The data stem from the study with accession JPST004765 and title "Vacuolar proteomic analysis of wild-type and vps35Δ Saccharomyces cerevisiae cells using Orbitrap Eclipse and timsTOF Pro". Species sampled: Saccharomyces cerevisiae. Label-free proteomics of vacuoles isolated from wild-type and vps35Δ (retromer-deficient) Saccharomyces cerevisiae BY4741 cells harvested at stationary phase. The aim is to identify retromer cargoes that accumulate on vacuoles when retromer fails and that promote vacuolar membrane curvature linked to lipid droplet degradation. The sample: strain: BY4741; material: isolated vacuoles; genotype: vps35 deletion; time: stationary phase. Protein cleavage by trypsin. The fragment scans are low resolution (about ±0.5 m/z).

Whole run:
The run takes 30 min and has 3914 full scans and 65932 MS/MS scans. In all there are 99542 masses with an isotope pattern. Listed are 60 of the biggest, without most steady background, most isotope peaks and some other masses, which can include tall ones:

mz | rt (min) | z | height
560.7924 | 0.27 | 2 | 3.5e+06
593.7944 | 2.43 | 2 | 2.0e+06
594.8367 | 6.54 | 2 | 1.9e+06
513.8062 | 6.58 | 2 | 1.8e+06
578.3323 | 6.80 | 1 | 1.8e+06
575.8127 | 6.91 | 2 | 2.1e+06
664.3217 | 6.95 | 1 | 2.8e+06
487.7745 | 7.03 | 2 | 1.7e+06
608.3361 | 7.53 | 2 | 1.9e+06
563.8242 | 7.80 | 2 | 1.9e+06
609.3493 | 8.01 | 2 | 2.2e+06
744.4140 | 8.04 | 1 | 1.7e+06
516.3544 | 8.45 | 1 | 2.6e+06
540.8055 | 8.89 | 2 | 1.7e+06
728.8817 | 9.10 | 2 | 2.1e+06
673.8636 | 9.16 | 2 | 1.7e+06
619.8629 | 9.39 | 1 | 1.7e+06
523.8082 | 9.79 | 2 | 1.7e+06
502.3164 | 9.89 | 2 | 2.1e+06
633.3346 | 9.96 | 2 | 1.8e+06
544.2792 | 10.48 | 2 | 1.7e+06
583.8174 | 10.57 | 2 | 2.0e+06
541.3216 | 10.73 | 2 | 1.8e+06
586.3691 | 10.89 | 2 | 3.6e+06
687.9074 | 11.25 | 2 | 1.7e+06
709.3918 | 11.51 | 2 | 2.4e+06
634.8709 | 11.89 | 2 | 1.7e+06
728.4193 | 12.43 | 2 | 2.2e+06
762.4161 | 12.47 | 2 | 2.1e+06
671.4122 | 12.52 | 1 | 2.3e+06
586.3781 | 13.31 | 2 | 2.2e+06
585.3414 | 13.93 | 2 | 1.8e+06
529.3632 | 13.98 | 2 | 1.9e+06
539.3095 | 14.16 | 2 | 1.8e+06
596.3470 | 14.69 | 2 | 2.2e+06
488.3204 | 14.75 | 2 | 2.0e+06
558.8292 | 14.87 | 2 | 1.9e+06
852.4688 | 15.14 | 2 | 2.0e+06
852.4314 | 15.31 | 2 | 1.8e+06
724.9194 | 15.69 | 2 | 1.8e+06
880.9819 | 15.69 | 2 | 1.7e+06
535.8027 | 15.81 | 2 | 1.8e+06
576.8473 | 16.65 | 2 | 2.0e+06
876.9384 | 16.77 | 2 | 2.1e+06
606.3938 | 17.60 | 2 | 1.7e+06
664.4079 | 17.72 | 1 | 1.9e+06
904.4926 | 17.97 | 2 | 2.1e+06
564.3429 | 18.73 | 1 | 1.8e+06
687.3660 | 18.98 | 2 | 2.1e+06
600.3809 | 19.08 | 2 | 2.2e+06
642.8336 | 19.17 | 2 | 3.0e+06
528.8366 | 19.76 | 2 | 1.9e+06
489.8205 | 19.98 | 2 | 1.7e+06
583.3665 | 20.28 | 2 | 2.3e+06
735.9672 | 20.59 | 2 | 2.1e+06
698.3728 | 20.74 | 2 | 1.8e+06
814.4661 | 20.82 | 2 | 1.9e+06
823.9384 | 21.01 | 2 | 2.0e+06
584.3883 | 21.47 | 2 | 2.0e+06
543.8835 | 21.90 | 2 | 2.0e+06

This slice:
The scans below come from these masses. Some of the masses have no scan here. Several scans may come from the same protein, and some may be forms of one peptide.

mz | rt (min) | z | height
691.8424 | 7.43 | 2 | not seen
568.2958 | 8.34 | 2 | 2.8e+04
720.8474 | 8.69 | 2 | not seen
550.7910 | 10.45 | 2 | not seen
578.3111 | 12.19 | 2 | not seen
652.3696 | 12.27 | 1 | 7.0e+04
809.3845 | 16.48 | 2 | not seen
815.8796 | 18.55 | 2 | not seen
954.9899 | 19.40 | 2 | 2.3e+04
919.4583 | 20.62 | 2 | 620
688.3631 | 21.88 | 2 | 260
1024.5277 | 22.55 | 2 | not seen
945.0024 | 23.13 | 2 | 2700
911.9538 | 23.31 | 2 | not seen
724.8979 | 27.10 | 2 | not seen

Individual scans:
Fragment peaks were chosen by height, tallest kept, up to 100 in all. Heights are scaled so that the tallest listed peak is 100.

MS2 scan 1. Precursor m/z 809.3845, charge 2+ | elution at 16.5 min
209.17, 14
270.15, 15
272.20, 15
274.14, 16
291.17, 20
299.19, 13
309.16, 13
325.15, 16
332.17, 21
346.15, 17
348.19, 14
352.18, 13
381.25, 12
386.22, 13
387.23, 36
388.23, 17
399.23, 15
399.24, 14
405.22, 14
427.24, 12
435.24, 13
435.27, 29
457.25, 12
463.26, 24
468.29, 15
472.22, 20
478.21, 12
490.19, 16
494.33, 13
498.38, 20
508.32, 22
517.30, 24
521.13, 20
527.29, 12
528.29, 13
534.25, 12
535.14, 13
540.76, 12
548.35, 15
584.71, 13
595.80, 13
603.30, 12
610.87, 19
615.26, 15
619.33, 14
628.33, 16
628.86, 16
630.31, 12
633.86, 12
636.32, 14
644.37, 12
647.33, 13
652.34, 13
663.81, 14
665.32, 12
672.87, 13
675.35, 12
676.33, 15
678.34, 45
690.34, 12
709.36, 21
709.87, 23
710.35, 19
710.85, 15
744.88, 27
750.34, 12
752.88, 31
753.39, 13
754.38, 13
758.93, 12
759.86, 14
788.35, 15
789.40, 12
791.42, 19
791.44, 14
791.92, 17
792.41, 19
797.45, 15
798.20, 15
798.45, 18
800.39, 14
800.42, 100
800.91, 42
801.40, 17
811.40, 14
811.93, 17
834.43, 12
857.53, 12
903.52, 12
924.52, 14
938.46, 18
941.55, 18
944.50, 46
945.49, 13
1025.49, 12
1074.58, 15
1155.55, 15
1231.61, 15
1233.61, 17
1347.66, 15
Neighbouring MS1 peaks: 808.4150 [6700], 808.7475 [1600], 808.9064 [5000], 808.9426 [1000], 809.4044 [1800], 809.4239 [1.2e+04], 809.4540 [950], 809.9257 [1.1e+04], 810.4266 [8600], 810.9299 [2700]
Call: LSADGTEFDSTTFVK
Reliability: leaning
Next best: -
Peak annotations:
mz,ion
272.20,b3
387.23,b4
494.33,y4
517.30,a6
527.29,b6-H2O
752.88,y14 2+
797.45,y7
800.42,parent-H2O 2+
944.50,y8
945.49,y8 isotope
1231.61,y11

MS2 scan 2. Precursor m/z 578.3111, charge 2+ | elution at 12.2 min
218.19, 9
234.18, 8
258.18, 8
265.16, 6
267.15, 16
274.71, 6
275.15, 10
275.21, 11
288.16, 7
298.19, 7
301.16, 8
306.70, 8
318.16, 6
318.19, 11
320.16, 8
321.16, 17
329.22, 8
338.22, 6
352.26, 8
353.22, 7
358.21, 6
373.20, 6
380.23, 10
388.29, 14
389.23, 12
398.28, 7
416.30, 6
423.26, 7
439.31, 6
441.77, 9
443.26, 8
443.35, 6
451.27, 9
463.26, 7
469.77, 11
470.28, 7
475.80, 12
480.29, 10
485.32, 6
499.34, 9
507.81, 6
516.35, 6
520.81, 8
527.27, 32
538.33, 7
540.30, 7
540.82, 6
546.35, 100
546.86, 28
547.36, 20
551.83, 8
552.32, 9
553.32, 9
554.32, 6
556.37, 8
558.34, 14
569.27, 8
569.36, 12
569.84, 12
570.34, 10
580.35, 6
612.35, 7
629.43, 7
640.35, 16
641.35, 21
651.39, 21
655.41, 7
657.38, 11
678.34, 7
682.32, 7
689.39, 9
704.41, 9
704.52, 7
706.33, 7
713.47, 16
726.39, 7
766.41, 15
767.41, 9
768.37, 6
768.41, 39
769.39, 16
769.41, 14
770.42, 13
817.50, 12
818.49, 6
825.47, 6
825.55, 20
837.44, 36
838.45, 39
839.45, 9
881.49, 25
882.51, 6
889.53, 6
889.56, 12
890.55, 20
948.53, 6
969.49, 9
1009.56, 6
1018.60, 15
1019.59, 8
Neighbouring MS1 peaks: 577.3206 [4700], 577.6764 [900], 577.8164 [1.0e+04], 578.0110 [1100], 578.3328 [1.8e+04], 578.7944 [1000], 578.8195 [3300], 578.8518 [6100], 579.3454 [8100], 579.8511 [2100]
Call: HELM[Oxidation]IQLQK
Reliability: confident
Next best: -
Peak annotations:
mz,ion
258.18,y2-NH3
267.15,b2
275.21,y2
352.26,a3
380.23,b3
388.29,y3
516.35,y4
527.27,b4
569.36,parent-H2O 2+
629.43,y5
640.35,b5
768.41,b6
769.39,b6 isotope
881.49,b7
882.51,b7 isotope
889.56,y7
1009.56,b8
1018.60,y8
1019.59,y8 isotope

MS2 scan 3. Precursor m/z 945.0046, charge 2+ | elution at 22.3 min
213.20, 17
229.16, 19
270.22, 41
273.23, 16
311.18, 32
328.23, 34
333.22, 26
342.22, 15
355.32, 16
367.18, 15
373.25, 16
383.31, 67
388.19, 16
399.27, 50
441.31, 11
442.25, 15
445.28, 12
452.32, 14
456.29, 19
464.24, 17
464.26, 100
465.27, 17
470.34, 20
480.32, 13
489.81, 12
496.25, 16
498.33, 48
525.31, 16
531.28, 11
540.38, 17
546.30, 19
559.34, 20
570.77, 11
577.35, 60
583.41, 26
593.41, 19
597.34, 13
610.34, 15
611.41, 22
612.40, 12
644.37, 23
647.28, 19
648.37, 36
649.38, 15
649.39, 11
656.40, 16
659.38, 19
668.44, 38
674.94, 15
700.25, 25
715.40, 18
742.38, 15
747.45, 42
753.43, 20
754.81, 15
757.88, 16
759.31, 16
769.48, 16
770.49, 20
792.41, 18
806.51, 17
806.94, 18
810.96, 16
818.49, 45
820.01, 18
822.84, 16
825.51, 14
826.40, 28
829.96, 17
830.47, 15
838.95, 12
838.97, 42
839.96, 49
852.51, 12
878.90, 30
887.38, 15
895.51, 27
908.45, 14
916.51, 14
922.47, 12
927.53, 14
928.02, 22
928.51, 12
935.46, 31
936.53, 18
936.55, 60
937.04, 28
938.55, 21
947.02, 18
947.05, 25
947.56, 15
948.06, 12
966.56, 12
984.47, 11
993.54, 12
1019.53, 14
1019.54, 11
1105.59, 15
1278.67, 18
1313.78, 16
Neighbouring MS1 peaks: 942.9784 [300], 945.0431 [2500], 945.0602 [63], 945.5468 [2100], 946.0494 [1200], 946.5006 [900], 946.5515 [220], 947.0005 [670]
Call: VIGIDLGTTNSAVAIMEGK
Reliability: confident
Next best: -
Peak annotations:
mz,ion
213.20,b2
270.22,b3
333.22,y3
355.32,a4
383.31,b4
464.26,y4
465.27,y4 isotope
470.34,a5
480.32,b5-H2O
498.33,b5
559.34,y5-H2O
577.35,y5
583.41,a6
593.41,b6-H2O
611.41,b6
648.37,y6
649.38,y6 isotope
668.44,b7
747.45,y7
769.48,b8
818.49,y8
838.97,y17 2+
852.51,b9-H2O
895.51,y18 2+
966.56,b10-H2O
1019.53,y10
1278.67,y13

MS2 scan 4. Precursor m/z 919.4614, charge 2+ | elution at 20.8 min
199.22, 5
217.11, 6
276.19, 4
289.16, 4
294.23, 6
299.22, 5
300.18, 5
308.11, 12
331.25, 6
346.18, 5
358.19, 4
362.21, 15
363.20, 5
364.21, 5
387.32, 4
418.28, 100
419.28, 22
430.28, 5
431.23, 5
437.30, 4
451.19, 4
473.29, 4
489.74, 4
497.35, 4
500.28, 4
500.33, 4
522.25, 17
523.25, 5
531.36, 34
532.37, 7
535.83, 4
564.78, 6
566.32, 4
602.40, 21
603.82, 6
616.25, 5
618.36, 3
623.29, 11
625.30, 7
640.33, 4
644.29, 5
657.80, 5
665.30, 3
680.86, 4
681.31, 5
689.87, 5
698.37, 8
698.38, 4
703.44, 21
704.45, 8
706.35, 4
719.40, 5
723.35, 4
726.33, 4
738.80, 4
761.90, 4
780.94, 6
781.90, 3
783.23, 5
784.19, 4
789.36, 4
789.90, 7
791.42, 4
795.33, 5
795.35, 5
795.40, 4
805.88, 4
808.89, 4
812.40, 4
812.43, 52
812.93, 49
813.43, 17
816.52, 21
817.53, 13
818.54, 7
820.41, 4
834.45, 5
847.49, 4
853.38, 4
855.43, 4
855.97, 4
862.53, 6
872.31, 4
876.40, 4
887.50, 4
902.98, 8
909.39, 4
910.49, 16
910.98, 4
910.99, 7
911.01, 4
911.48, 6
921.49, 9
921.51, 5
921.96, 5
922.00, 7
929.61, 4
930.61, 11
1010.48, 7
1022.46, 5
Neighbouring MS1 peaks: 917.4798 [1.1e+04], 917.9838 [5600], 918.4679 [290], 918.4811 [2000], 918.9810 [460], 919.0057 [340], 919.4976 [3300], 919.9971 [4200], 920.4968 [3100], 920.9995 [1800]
Call: TIM[Oxidation]C[Carbamidomethyl]TGDNILTAISVGR
Reliability: confident
Next best: -
Peak annotations:
mz,ion
331.25,y3
362.21,b3
363.20,b3 isotope
418.28,y4
419.28,y4 isotope
522.25,b4
523.25,b4 isotope
531.36,y5
532.37,y5 isotope
602.40,y6
623.29,b5
703.44,y7
704.45,y7 isotope
795.33,b7
812.43,y15 2+
816.52,y8
817.53,y8 isotope
909.39,b8
910.49,parent-H2O 2+
929.61,y9
1022.46,b9

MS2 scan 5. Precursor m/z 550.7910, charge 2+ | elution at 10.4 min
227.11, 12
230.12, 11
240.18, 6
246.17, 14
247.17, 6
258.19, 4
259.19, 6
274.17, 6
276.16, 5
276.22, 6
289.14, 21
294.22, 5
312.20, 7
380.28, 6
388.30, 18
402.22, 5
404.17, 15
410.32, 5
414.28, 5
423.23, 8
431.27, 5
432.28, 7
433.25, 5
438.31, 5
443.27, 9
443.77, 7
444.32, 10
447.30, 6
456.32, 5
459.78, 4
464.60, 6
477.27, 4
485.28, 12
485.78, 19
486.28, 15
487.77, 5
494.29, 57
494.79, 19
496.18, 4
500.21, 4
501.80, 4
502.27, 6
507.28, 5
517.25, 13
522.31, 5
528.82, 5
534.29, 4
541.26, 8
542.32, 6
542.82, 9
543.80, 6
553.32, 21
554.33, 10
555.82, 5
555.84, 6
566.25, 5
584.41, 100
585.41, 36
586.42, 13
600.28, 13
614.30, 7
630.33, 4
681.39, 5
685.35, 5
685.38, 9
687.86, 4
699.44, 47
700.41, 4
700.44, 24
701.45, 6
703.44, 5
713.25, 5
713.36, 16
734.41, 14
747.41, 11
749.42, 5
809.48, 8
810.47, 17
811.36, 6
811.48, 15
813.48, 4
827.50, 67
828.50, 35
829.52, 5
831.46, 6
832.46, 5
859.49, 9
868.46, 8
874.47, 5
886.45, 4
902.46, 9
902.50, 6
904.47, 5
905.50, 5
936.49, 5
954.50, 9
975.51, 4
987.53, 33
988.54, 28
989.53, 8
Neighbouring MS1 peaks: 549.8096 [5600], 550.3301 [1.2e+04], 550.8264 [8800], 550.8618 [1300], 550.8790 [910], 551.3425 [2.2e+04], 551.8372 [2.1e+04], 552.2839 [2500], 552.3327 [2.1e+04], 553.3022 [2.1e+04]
Call: IC[Carbamidomethyl]QDPVLQK
Reliability: confident
Next best: -
Peak annotations:
mz,ion
246.17,a2
258.19,y2-NH3
274.17,b2
388.30,y3
402.22,b3
494.29,y8 2+
500.21,b4-NH3
517.25,b4
584.41,y5
585.41,y5 isotope
614.30,b5
681.39,y6-H2O
685.38,a6
699.44,y6
700.41,y6 isotope
713.36,b6
810.47,y7-NH3
811.36,y7-NH3 isotope
827.50,y7
828.50,y7 isotope
936.49,b8-H2O
954.50,b8
987.53,y8

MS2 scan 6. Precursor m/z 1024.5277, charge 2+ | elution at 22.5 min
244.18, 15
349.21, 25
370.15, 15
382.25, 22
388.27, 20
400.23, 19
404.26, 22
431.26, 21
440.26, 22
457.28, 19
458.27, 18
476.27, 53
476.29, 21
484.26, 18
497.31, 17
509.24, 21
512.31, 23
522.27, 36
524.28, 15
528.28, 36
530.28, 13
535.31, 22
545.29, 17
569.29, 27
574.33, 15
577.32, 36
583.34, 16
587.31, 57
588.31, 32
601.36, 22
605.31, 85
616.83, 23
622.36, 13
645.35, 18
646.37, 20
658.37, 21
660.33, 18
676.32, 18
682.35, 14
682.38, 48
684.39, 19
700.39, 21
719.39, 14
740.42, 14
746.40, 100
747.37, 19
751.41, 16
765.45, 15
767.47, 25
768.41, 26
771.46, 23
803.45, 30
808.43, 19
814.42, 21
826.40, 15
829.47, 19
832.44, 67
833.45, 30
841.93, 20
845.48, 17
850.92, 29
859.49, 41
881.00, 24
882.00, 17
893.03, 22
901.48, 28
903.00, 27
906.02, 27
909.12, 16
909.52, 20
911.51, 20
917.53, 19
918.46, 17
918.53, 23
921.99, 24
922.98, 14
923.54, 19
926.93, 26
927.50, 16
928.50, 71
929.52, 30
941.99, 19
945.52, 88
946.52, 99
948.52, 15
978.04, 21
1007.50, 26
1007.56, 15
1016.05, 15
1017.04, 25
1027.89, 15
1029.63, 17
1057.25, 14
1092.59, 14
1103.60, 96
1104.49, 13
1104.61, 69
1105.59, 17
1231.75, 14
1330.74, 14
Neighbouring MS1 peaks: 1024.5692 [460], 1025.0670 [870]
Call: STVSTEINLPFITADASGPK
Reliability: confident
Next best: -
Peak annotations:
mz,ion
244.18,y2
388.27,y4
476.27,b5
574.33,y6
577.32,a6
587.31,b6-H2O
605.31,b6
645.35,y7
700.39,b7-H2O
746.40,y8
747.37,y8 isotope
814.42,b8-H2O
832.44,b8
833.45,b8 isotope
859.49,y9
881.00,y17 2+
917.53,a9
927.50,b9-H2O
928.50,b9-NH3
929.52,b9-NH3 isotope
945.52,b9
1103.60,y11
1104.49,y11 isotope
1330.74,y13

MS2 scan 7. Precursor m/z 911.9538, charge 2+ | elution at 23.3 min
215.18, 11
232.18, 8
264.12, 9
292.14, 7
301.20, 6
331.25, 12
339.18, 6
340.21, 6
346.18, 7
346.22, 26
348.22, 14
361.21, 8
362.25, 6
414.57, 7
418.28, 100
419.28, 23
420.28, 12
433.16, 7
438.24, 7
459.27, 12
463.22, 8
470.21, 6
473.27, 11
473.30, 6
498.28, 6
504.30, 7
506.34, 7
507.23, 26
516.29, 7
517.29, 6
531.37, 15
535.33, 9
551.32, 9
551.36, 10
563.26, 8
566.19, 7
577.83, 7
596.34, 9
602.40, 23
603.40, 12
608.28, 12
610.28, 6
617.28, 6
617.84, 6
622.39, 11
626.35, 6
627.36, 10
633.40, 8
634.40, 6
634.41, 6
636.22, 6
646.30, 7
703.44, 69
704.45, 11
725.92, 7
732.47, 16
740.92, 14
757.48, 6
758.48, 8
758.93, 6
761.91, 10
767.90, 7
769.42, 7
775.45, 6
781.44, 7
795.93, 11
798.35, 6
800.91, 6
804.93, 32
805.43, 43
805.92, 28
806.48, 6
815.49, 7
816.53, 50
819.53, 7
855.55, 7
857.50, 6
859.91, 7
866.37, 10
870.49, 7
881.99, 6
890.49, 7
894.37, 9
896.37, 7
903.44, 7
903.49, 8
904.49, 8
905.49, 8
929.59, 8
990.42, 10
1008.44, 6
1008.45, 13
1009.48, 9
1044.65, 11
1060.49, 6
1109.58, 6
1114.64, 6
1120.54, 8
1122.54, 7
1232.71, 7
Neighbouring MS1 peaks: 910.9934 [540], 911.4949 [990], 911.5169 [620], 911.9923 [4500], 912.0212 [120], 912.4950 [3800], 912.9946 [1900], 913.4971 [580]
Relative to scan 4, the neutral mass is about 15.02 Da lighter. The peaks in common include that scan's y3, y4, y5, y6, y7, y8 and y9. Shifted by that mass, divided by the ion's charge: that scan's b8 to 894.37, y15 2+ to 804.93.
Call: TIMC[Carbamidomethyl]TGDN[Deamidated]ILTAISVGR
Reliability: fairly confident
Next best: -
Peak annotations:
mz,ion
215.18,b2
232.18,y2
331.25,y3
346.22,b3
418.28,y4
419.28,y4 isotope
506.34,b4
531.37,y5
602.40,y6
646.30,b6-H2O
703.44,y7
704.45,y7 isotope
804.93,y15 2+
816.53,y8
866.37,a8
894.37,b8
929.59,y9
990.42,b9-NH3
1044.65,y10
1120.54,b10

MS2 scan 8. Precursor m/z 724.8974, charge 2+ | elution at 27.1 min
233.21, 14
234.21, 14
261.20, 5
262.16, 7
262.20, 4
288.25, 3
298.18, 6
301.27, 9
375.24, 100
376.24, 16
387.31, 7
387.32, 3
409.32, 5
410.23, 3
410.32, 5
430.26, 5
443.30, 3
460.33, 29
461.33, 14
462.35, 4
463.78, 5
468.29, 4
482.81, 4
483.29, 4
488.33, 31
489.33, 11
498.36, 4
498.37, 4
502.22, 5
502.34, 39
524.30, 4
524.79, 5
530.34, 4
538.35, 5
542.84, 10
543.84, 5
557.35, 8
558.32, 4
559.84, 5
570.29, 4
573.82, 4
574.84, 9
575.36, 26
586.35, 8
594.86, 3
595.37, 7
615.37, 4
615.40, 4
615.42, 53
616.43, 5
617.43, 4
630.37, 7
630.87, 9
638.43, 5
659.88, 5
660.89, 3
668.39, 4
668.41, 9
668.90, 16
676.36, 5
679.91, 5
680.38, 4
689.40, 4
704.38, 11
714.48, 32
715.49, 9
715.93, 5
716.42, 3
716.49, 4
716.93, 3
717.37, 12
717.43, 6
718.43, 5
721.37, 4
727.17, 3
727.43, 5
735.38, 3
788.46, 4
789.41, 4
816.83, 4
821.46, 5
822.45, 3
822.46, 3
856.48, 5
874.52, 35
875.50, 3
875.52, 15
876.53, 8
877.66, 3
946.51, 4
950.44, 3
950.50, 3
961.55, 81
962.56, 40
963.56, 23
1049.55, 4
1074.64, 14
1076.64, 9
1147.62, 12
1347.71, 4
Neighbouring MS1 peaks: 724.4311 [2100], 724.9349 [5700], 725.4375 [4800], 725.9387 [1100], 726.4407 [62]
Call: IFNISC[Carbamidomethyl]VLDVIR
Reliability: confident
Next best: -
Peak annotations:
mz,ion
233.21,a2
261.20,b2
288.25,y2
375.24,b3
376.24,b3 isotope
387.31,y3
460.33,a4
488.33,b4
489.33,b4 isotope
502.34,y4
557.35,b5-H2O
575.36,b5
594.86,y10 2+
615.42,y5
616.43,y5 isotope
668.41,y11 2+
714.48,y6
715.49,y6 isotope
717.37,b6-H2O
735.38,b6
856.48,y7-H2O
874.52,y7
875.50,y7 isotope
961.55,y8
962.56,y8 isotope
1074.64,y9

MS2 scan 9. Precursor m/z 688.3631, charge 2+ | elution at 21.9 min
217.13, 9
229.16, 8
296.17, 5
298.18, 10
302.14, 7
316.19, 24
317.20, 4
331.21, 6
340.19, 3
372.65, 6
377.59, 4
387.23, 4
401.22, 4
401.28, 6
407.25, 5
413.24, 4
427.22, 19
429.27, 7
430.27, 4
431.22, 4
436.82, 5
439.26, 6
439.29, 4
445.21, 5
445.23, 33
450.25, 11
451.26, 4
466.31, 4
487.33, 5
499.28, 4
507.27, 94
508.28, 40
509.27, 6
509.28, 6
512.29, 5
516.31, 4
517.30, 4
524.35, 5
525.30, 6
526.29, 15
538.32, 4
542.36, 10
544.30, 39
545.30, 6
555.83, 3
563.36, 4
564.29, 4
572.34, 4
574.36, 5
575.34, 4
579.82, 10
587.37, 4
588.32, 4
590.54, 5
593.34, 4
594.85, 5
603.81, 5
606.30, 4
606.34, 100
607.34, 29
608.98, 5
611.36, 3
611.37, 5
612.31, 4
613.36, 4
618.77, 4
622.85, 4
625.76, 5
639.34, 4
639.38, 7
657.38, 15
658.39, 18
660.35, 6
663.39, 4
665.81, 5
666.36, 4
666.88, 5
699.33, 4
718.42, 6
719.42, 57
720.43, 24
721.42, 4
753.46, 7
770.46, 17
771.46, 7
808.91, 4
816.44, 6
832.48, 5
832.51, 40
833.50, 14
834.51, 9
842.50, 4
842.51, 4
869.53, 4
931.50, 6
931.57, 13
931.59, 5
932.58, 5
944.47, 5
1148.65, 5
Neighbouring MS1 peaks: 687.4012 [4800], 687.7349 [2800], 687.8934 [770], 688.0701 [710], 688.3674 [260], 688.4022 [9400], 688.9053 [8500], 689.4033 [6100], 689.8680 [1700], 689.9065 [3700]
Call: DISEVLLVGGMSR
Reliability: confident
Next best: -
Peak annotations:
mz,ion
229.16,b2
298.18,b3-H2O
316.19,b3
427.22,b4-H2O
445.23,b4
450.25,y4
451.26,y4 isotope
507.27,y5
508.28,y5 isotope
516.31,a5
526.29,b5-H2O
544.30,b5
545.30,b5 isotope
588.32,y6-H2O
606.34,y6
607.34,y6 isotope
639.38,b6-H2O
657.38,b6
719.42,y7
720.43,y7 isotope
770.46,b7
771.46,b7 isotope
832.51,y8
833.50,y8 isotope
869.53,b8
931.57,y9

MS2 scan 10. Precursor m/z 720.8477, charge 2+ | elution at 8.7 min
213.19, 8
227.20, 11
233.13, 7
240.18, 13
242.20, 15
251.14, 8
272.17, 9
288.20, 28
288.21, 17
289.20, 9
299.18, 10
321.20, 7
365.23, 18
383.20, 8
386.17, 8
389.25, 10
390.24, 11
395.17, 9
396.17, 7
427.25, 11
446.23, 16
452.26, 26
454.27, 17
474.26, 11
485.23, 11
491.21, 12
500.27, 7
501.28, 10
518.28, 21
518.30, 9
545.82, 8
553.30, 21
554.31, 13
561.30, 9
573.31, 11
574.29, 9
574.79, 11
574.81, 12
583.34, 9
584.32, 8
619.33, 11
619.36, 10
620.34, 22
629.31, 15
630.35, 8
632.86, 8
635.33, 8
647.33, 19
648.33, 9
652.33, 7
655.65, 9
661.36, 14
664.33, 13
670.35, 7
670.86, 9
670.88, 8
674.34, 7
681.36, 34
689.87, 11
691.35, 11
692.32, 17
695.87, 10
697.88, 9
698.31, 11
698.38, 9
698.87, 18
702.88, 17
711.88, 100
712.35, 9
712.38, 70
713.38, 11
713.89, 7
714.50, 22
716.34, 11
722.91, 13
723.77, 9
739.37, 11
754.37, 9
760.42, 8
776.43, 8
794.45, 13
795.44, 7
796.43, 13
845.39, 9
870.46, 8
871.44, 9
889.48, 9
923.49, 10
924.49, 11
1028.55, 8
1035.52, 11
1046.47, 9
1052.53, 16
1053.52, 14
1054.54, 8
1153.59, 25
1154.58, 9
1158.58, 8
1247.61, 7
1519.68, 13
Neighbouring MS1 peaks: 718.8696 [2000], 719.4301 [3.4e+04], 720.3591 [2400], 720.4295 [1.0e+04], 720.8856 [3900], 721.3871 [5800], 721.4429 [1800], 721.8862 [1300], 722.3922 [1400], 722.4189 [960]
Call: TK[Carboxymethyl]TEELQTSSMK
Reliability: leaning
Next best: -
Peak annotations:
mz,ion
288.20,b2
365.23,y3
389.25,b3
452.26,y4
500.27,b4-H2O
501.28,b4-NH3
518.28,b4
553.30,y5
619.33,a5
629.31,b5-H2O
647.33,b5
648.33,b5 isotope
664.33,y6-NH3
670.35,y11 2+
681.36,y6
711.88,parent-H2O 2+
760.42,b6
776.43,y7-H2O
794.45,y7
795.44,y7 isotope
870.46,b7-H2O
871.44,b7-NH3
923.49,y8
1035.52,y9-NH3
1052.53,y9
1153.59,y10
1154.58,y10 isotope

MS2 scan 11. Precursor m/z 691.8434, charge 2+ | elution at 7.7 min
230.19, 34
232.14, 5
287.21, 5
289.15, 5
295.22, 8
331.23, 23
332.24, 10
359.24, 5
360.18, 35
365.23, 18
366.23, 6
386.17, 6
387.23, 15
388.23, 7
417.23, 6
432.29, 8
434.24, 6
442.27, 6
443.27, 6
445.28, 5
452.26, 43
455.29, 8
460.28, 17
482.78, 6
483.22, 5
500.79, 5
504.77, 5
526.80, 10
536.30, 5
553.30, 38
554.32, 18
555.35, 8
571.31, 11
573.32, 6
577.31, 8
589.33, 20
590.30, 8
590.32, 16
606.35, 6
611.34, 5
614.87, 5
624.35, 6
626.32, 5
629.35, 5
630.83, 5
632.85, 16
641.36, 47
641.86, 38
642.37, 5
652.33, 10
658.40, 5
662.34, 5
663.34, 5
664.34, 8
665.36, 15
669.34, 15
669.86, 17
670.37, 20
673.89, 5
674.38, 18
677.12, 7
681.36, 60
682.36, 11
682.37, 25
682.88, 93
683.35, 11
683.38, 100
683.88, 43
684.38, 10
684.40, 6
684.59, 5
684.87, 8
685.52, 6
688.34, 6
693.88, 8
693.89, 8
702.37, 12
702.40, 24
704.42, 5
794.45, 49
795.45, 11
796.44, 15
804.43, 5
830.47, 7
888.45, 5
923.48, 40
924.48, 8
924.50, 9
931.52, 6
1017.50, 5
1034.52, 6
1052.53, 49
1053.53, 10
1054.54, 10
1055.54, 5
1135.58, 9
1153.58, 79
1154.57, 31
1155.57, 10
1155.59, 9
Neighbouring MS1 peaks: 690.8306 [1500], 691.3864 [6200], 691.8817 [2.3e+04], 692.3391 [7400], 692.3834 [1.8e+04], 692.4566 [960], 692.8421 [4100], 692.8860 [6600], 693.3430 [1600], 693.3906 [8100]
Call: TKTEELQTSSMK
Reliability: confident
Next best: -
Peak annotations:
mz,ion
230.19,b2
331.23,b3
365.23,y3
366.23,y3 isotope
432.29,a4
434.24,y4-H2O
442.27,b4-H2O
452.26,y4
460.28,b4
526.80,y9 2+
536.30,y5-NH3
553.30,y5
554.32,y5 isotope
571.31,b5-H2O
577.31,y10 2+
589.33,b5
590.30,b5 isotope
641.36,y11 2+
663.34,y6-H2O
664.34,y6-NH3
674.38,a6
681.36,y6
682.36,y6 isotope
682.88,parent-H2O 2+
702.40,b6
794.45,y7
795.45,y7 isotope
830.47,b7
923.48,y8
924.48,y8 isotope
931.52,b8
1034.52,y9-H2O
1052.53,y9
1053.53,y9 isotope
1135.58,y10-H2O
1153.58,y10
1154.57,y10 isotope

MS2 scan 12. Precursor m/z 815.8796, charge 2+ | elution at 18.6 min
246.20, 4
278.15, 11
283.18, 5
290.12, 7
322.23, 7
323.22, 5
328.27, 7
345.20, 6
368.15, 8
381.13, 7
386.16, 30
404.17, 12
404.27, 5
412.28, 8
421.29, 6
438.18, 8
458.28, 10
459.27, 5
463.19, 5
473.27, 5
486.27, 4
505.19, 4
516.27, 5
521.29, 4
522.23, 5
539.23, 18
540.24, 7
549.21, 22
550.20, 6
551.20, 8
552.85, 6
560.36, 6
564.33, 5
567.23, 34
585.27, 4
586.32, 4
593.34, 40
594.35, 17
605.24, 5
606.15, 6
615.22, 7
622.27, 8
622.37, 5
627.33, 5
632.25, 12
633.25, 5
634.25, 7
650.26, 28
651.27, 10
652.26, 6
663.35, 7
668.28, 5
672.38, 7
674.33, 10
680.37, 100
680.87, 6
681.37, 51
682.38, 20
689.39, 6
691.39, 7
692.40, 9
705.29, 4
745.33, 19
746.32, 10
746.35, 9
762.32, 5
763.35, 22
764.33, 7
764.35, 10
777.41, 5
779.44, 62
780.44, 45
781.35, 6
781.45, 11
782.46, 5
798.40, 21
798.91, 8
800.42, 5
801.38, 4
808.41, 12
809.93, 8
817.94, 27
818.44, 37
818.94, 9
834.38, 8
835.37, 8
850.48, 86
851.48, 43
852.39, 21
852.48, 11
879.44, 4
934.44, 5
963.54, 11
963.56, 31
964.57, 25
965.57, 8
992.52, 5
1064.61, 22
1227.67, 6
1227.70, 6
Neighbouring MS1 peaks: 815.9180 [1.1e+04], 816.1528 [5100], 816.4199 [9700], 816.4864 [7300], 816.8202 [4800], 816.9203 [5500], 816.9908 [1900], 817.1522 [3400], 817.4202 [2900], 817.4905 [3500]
Call: EC[Carbamidomethyl]NYTLAVSGDVFR
Reliability: confident
Next best: -
Peak annotations:
mz,ion
290.12,b2
322.23,y2
386.16,b3-H2O
404.17,b3
421.29,y3
539.23,a4
549.21,b4-H2O
567.23,b4
593.34,y5
594.35,y5 isotope
650.26,b5-H2O
663.35,y6-NH3
668.28,b5
680.37,y6
763.35,b6-H2O
779.44,y7
781.35,b6
834.38,b7-H2O
850.48,y8
851.48,y8 isotope
852.39,b7
934.44,b8-NH3
963.56,y9
1064.61,y10
1227.67,y11

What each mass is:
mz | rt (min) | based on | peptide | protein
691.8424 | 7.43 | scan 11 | TKTEELQTSSMK | SSC1
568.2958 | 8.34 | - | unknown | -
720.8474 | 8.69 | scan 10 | TK[Carboxymethyl]TEELQTSSMK (uncertain) | SSC1, if the peptide is right
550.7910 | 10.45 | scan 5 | IC[Carbamidomethyl]QDPVLQK | VPS5
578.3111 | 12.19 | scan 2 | HELM[Oxidation]IQLQK | YPK9
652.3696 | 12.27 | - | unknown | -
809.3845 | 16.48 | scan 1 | LSADGTEFDSTTFVK (uncertain) | SCS7, if the peptide is right
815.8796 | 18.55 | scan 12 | EC[Carbamidomethyl]NYTLAVSGDVFR | YPK9
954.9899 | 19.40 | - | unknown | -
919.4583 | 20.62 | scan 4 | TIM[Oxidation]C[Carbamidomethyl]TGDNILTAISVGR | YPK9
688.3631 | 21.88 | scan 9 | DISEVLLVGGMSR | SSC1
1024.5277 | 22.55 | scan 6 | STVSTEINLPFITADASGPK | SSC1
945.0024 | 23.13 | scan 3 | VIGIDLGTTNSAVAIMEGK | SSC1 (or a close relative)
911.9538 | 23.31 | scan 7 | TIMC[Carbamidomethyl]TGDN[Deamidated]ILTAISVGR | YPK9
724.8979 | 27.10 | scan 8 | IFNISC[Carbamidomethyl]VLDVIR | YPK9

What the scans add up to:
- Scans 2, 4, 7, 8 and 12: 4 peptides of Vacuolar cation-transporting ATPase YPK9 (YPK9, Q12697). These scans cover residues 1049-1065, 1123-1136, 1169-1177 and 1219-1230 of its 1472 residues.
- Scans 3, 6, 9 and 11: 4 peptides of Import motor subunit, mitochondrial (SSC1, P0CS90). These scans cover residues 32-50, 298-317, 356-368 and 615-626 of its 654 residues. 1 of the peptides could also come from a close relative. Scan 10 may belong here too.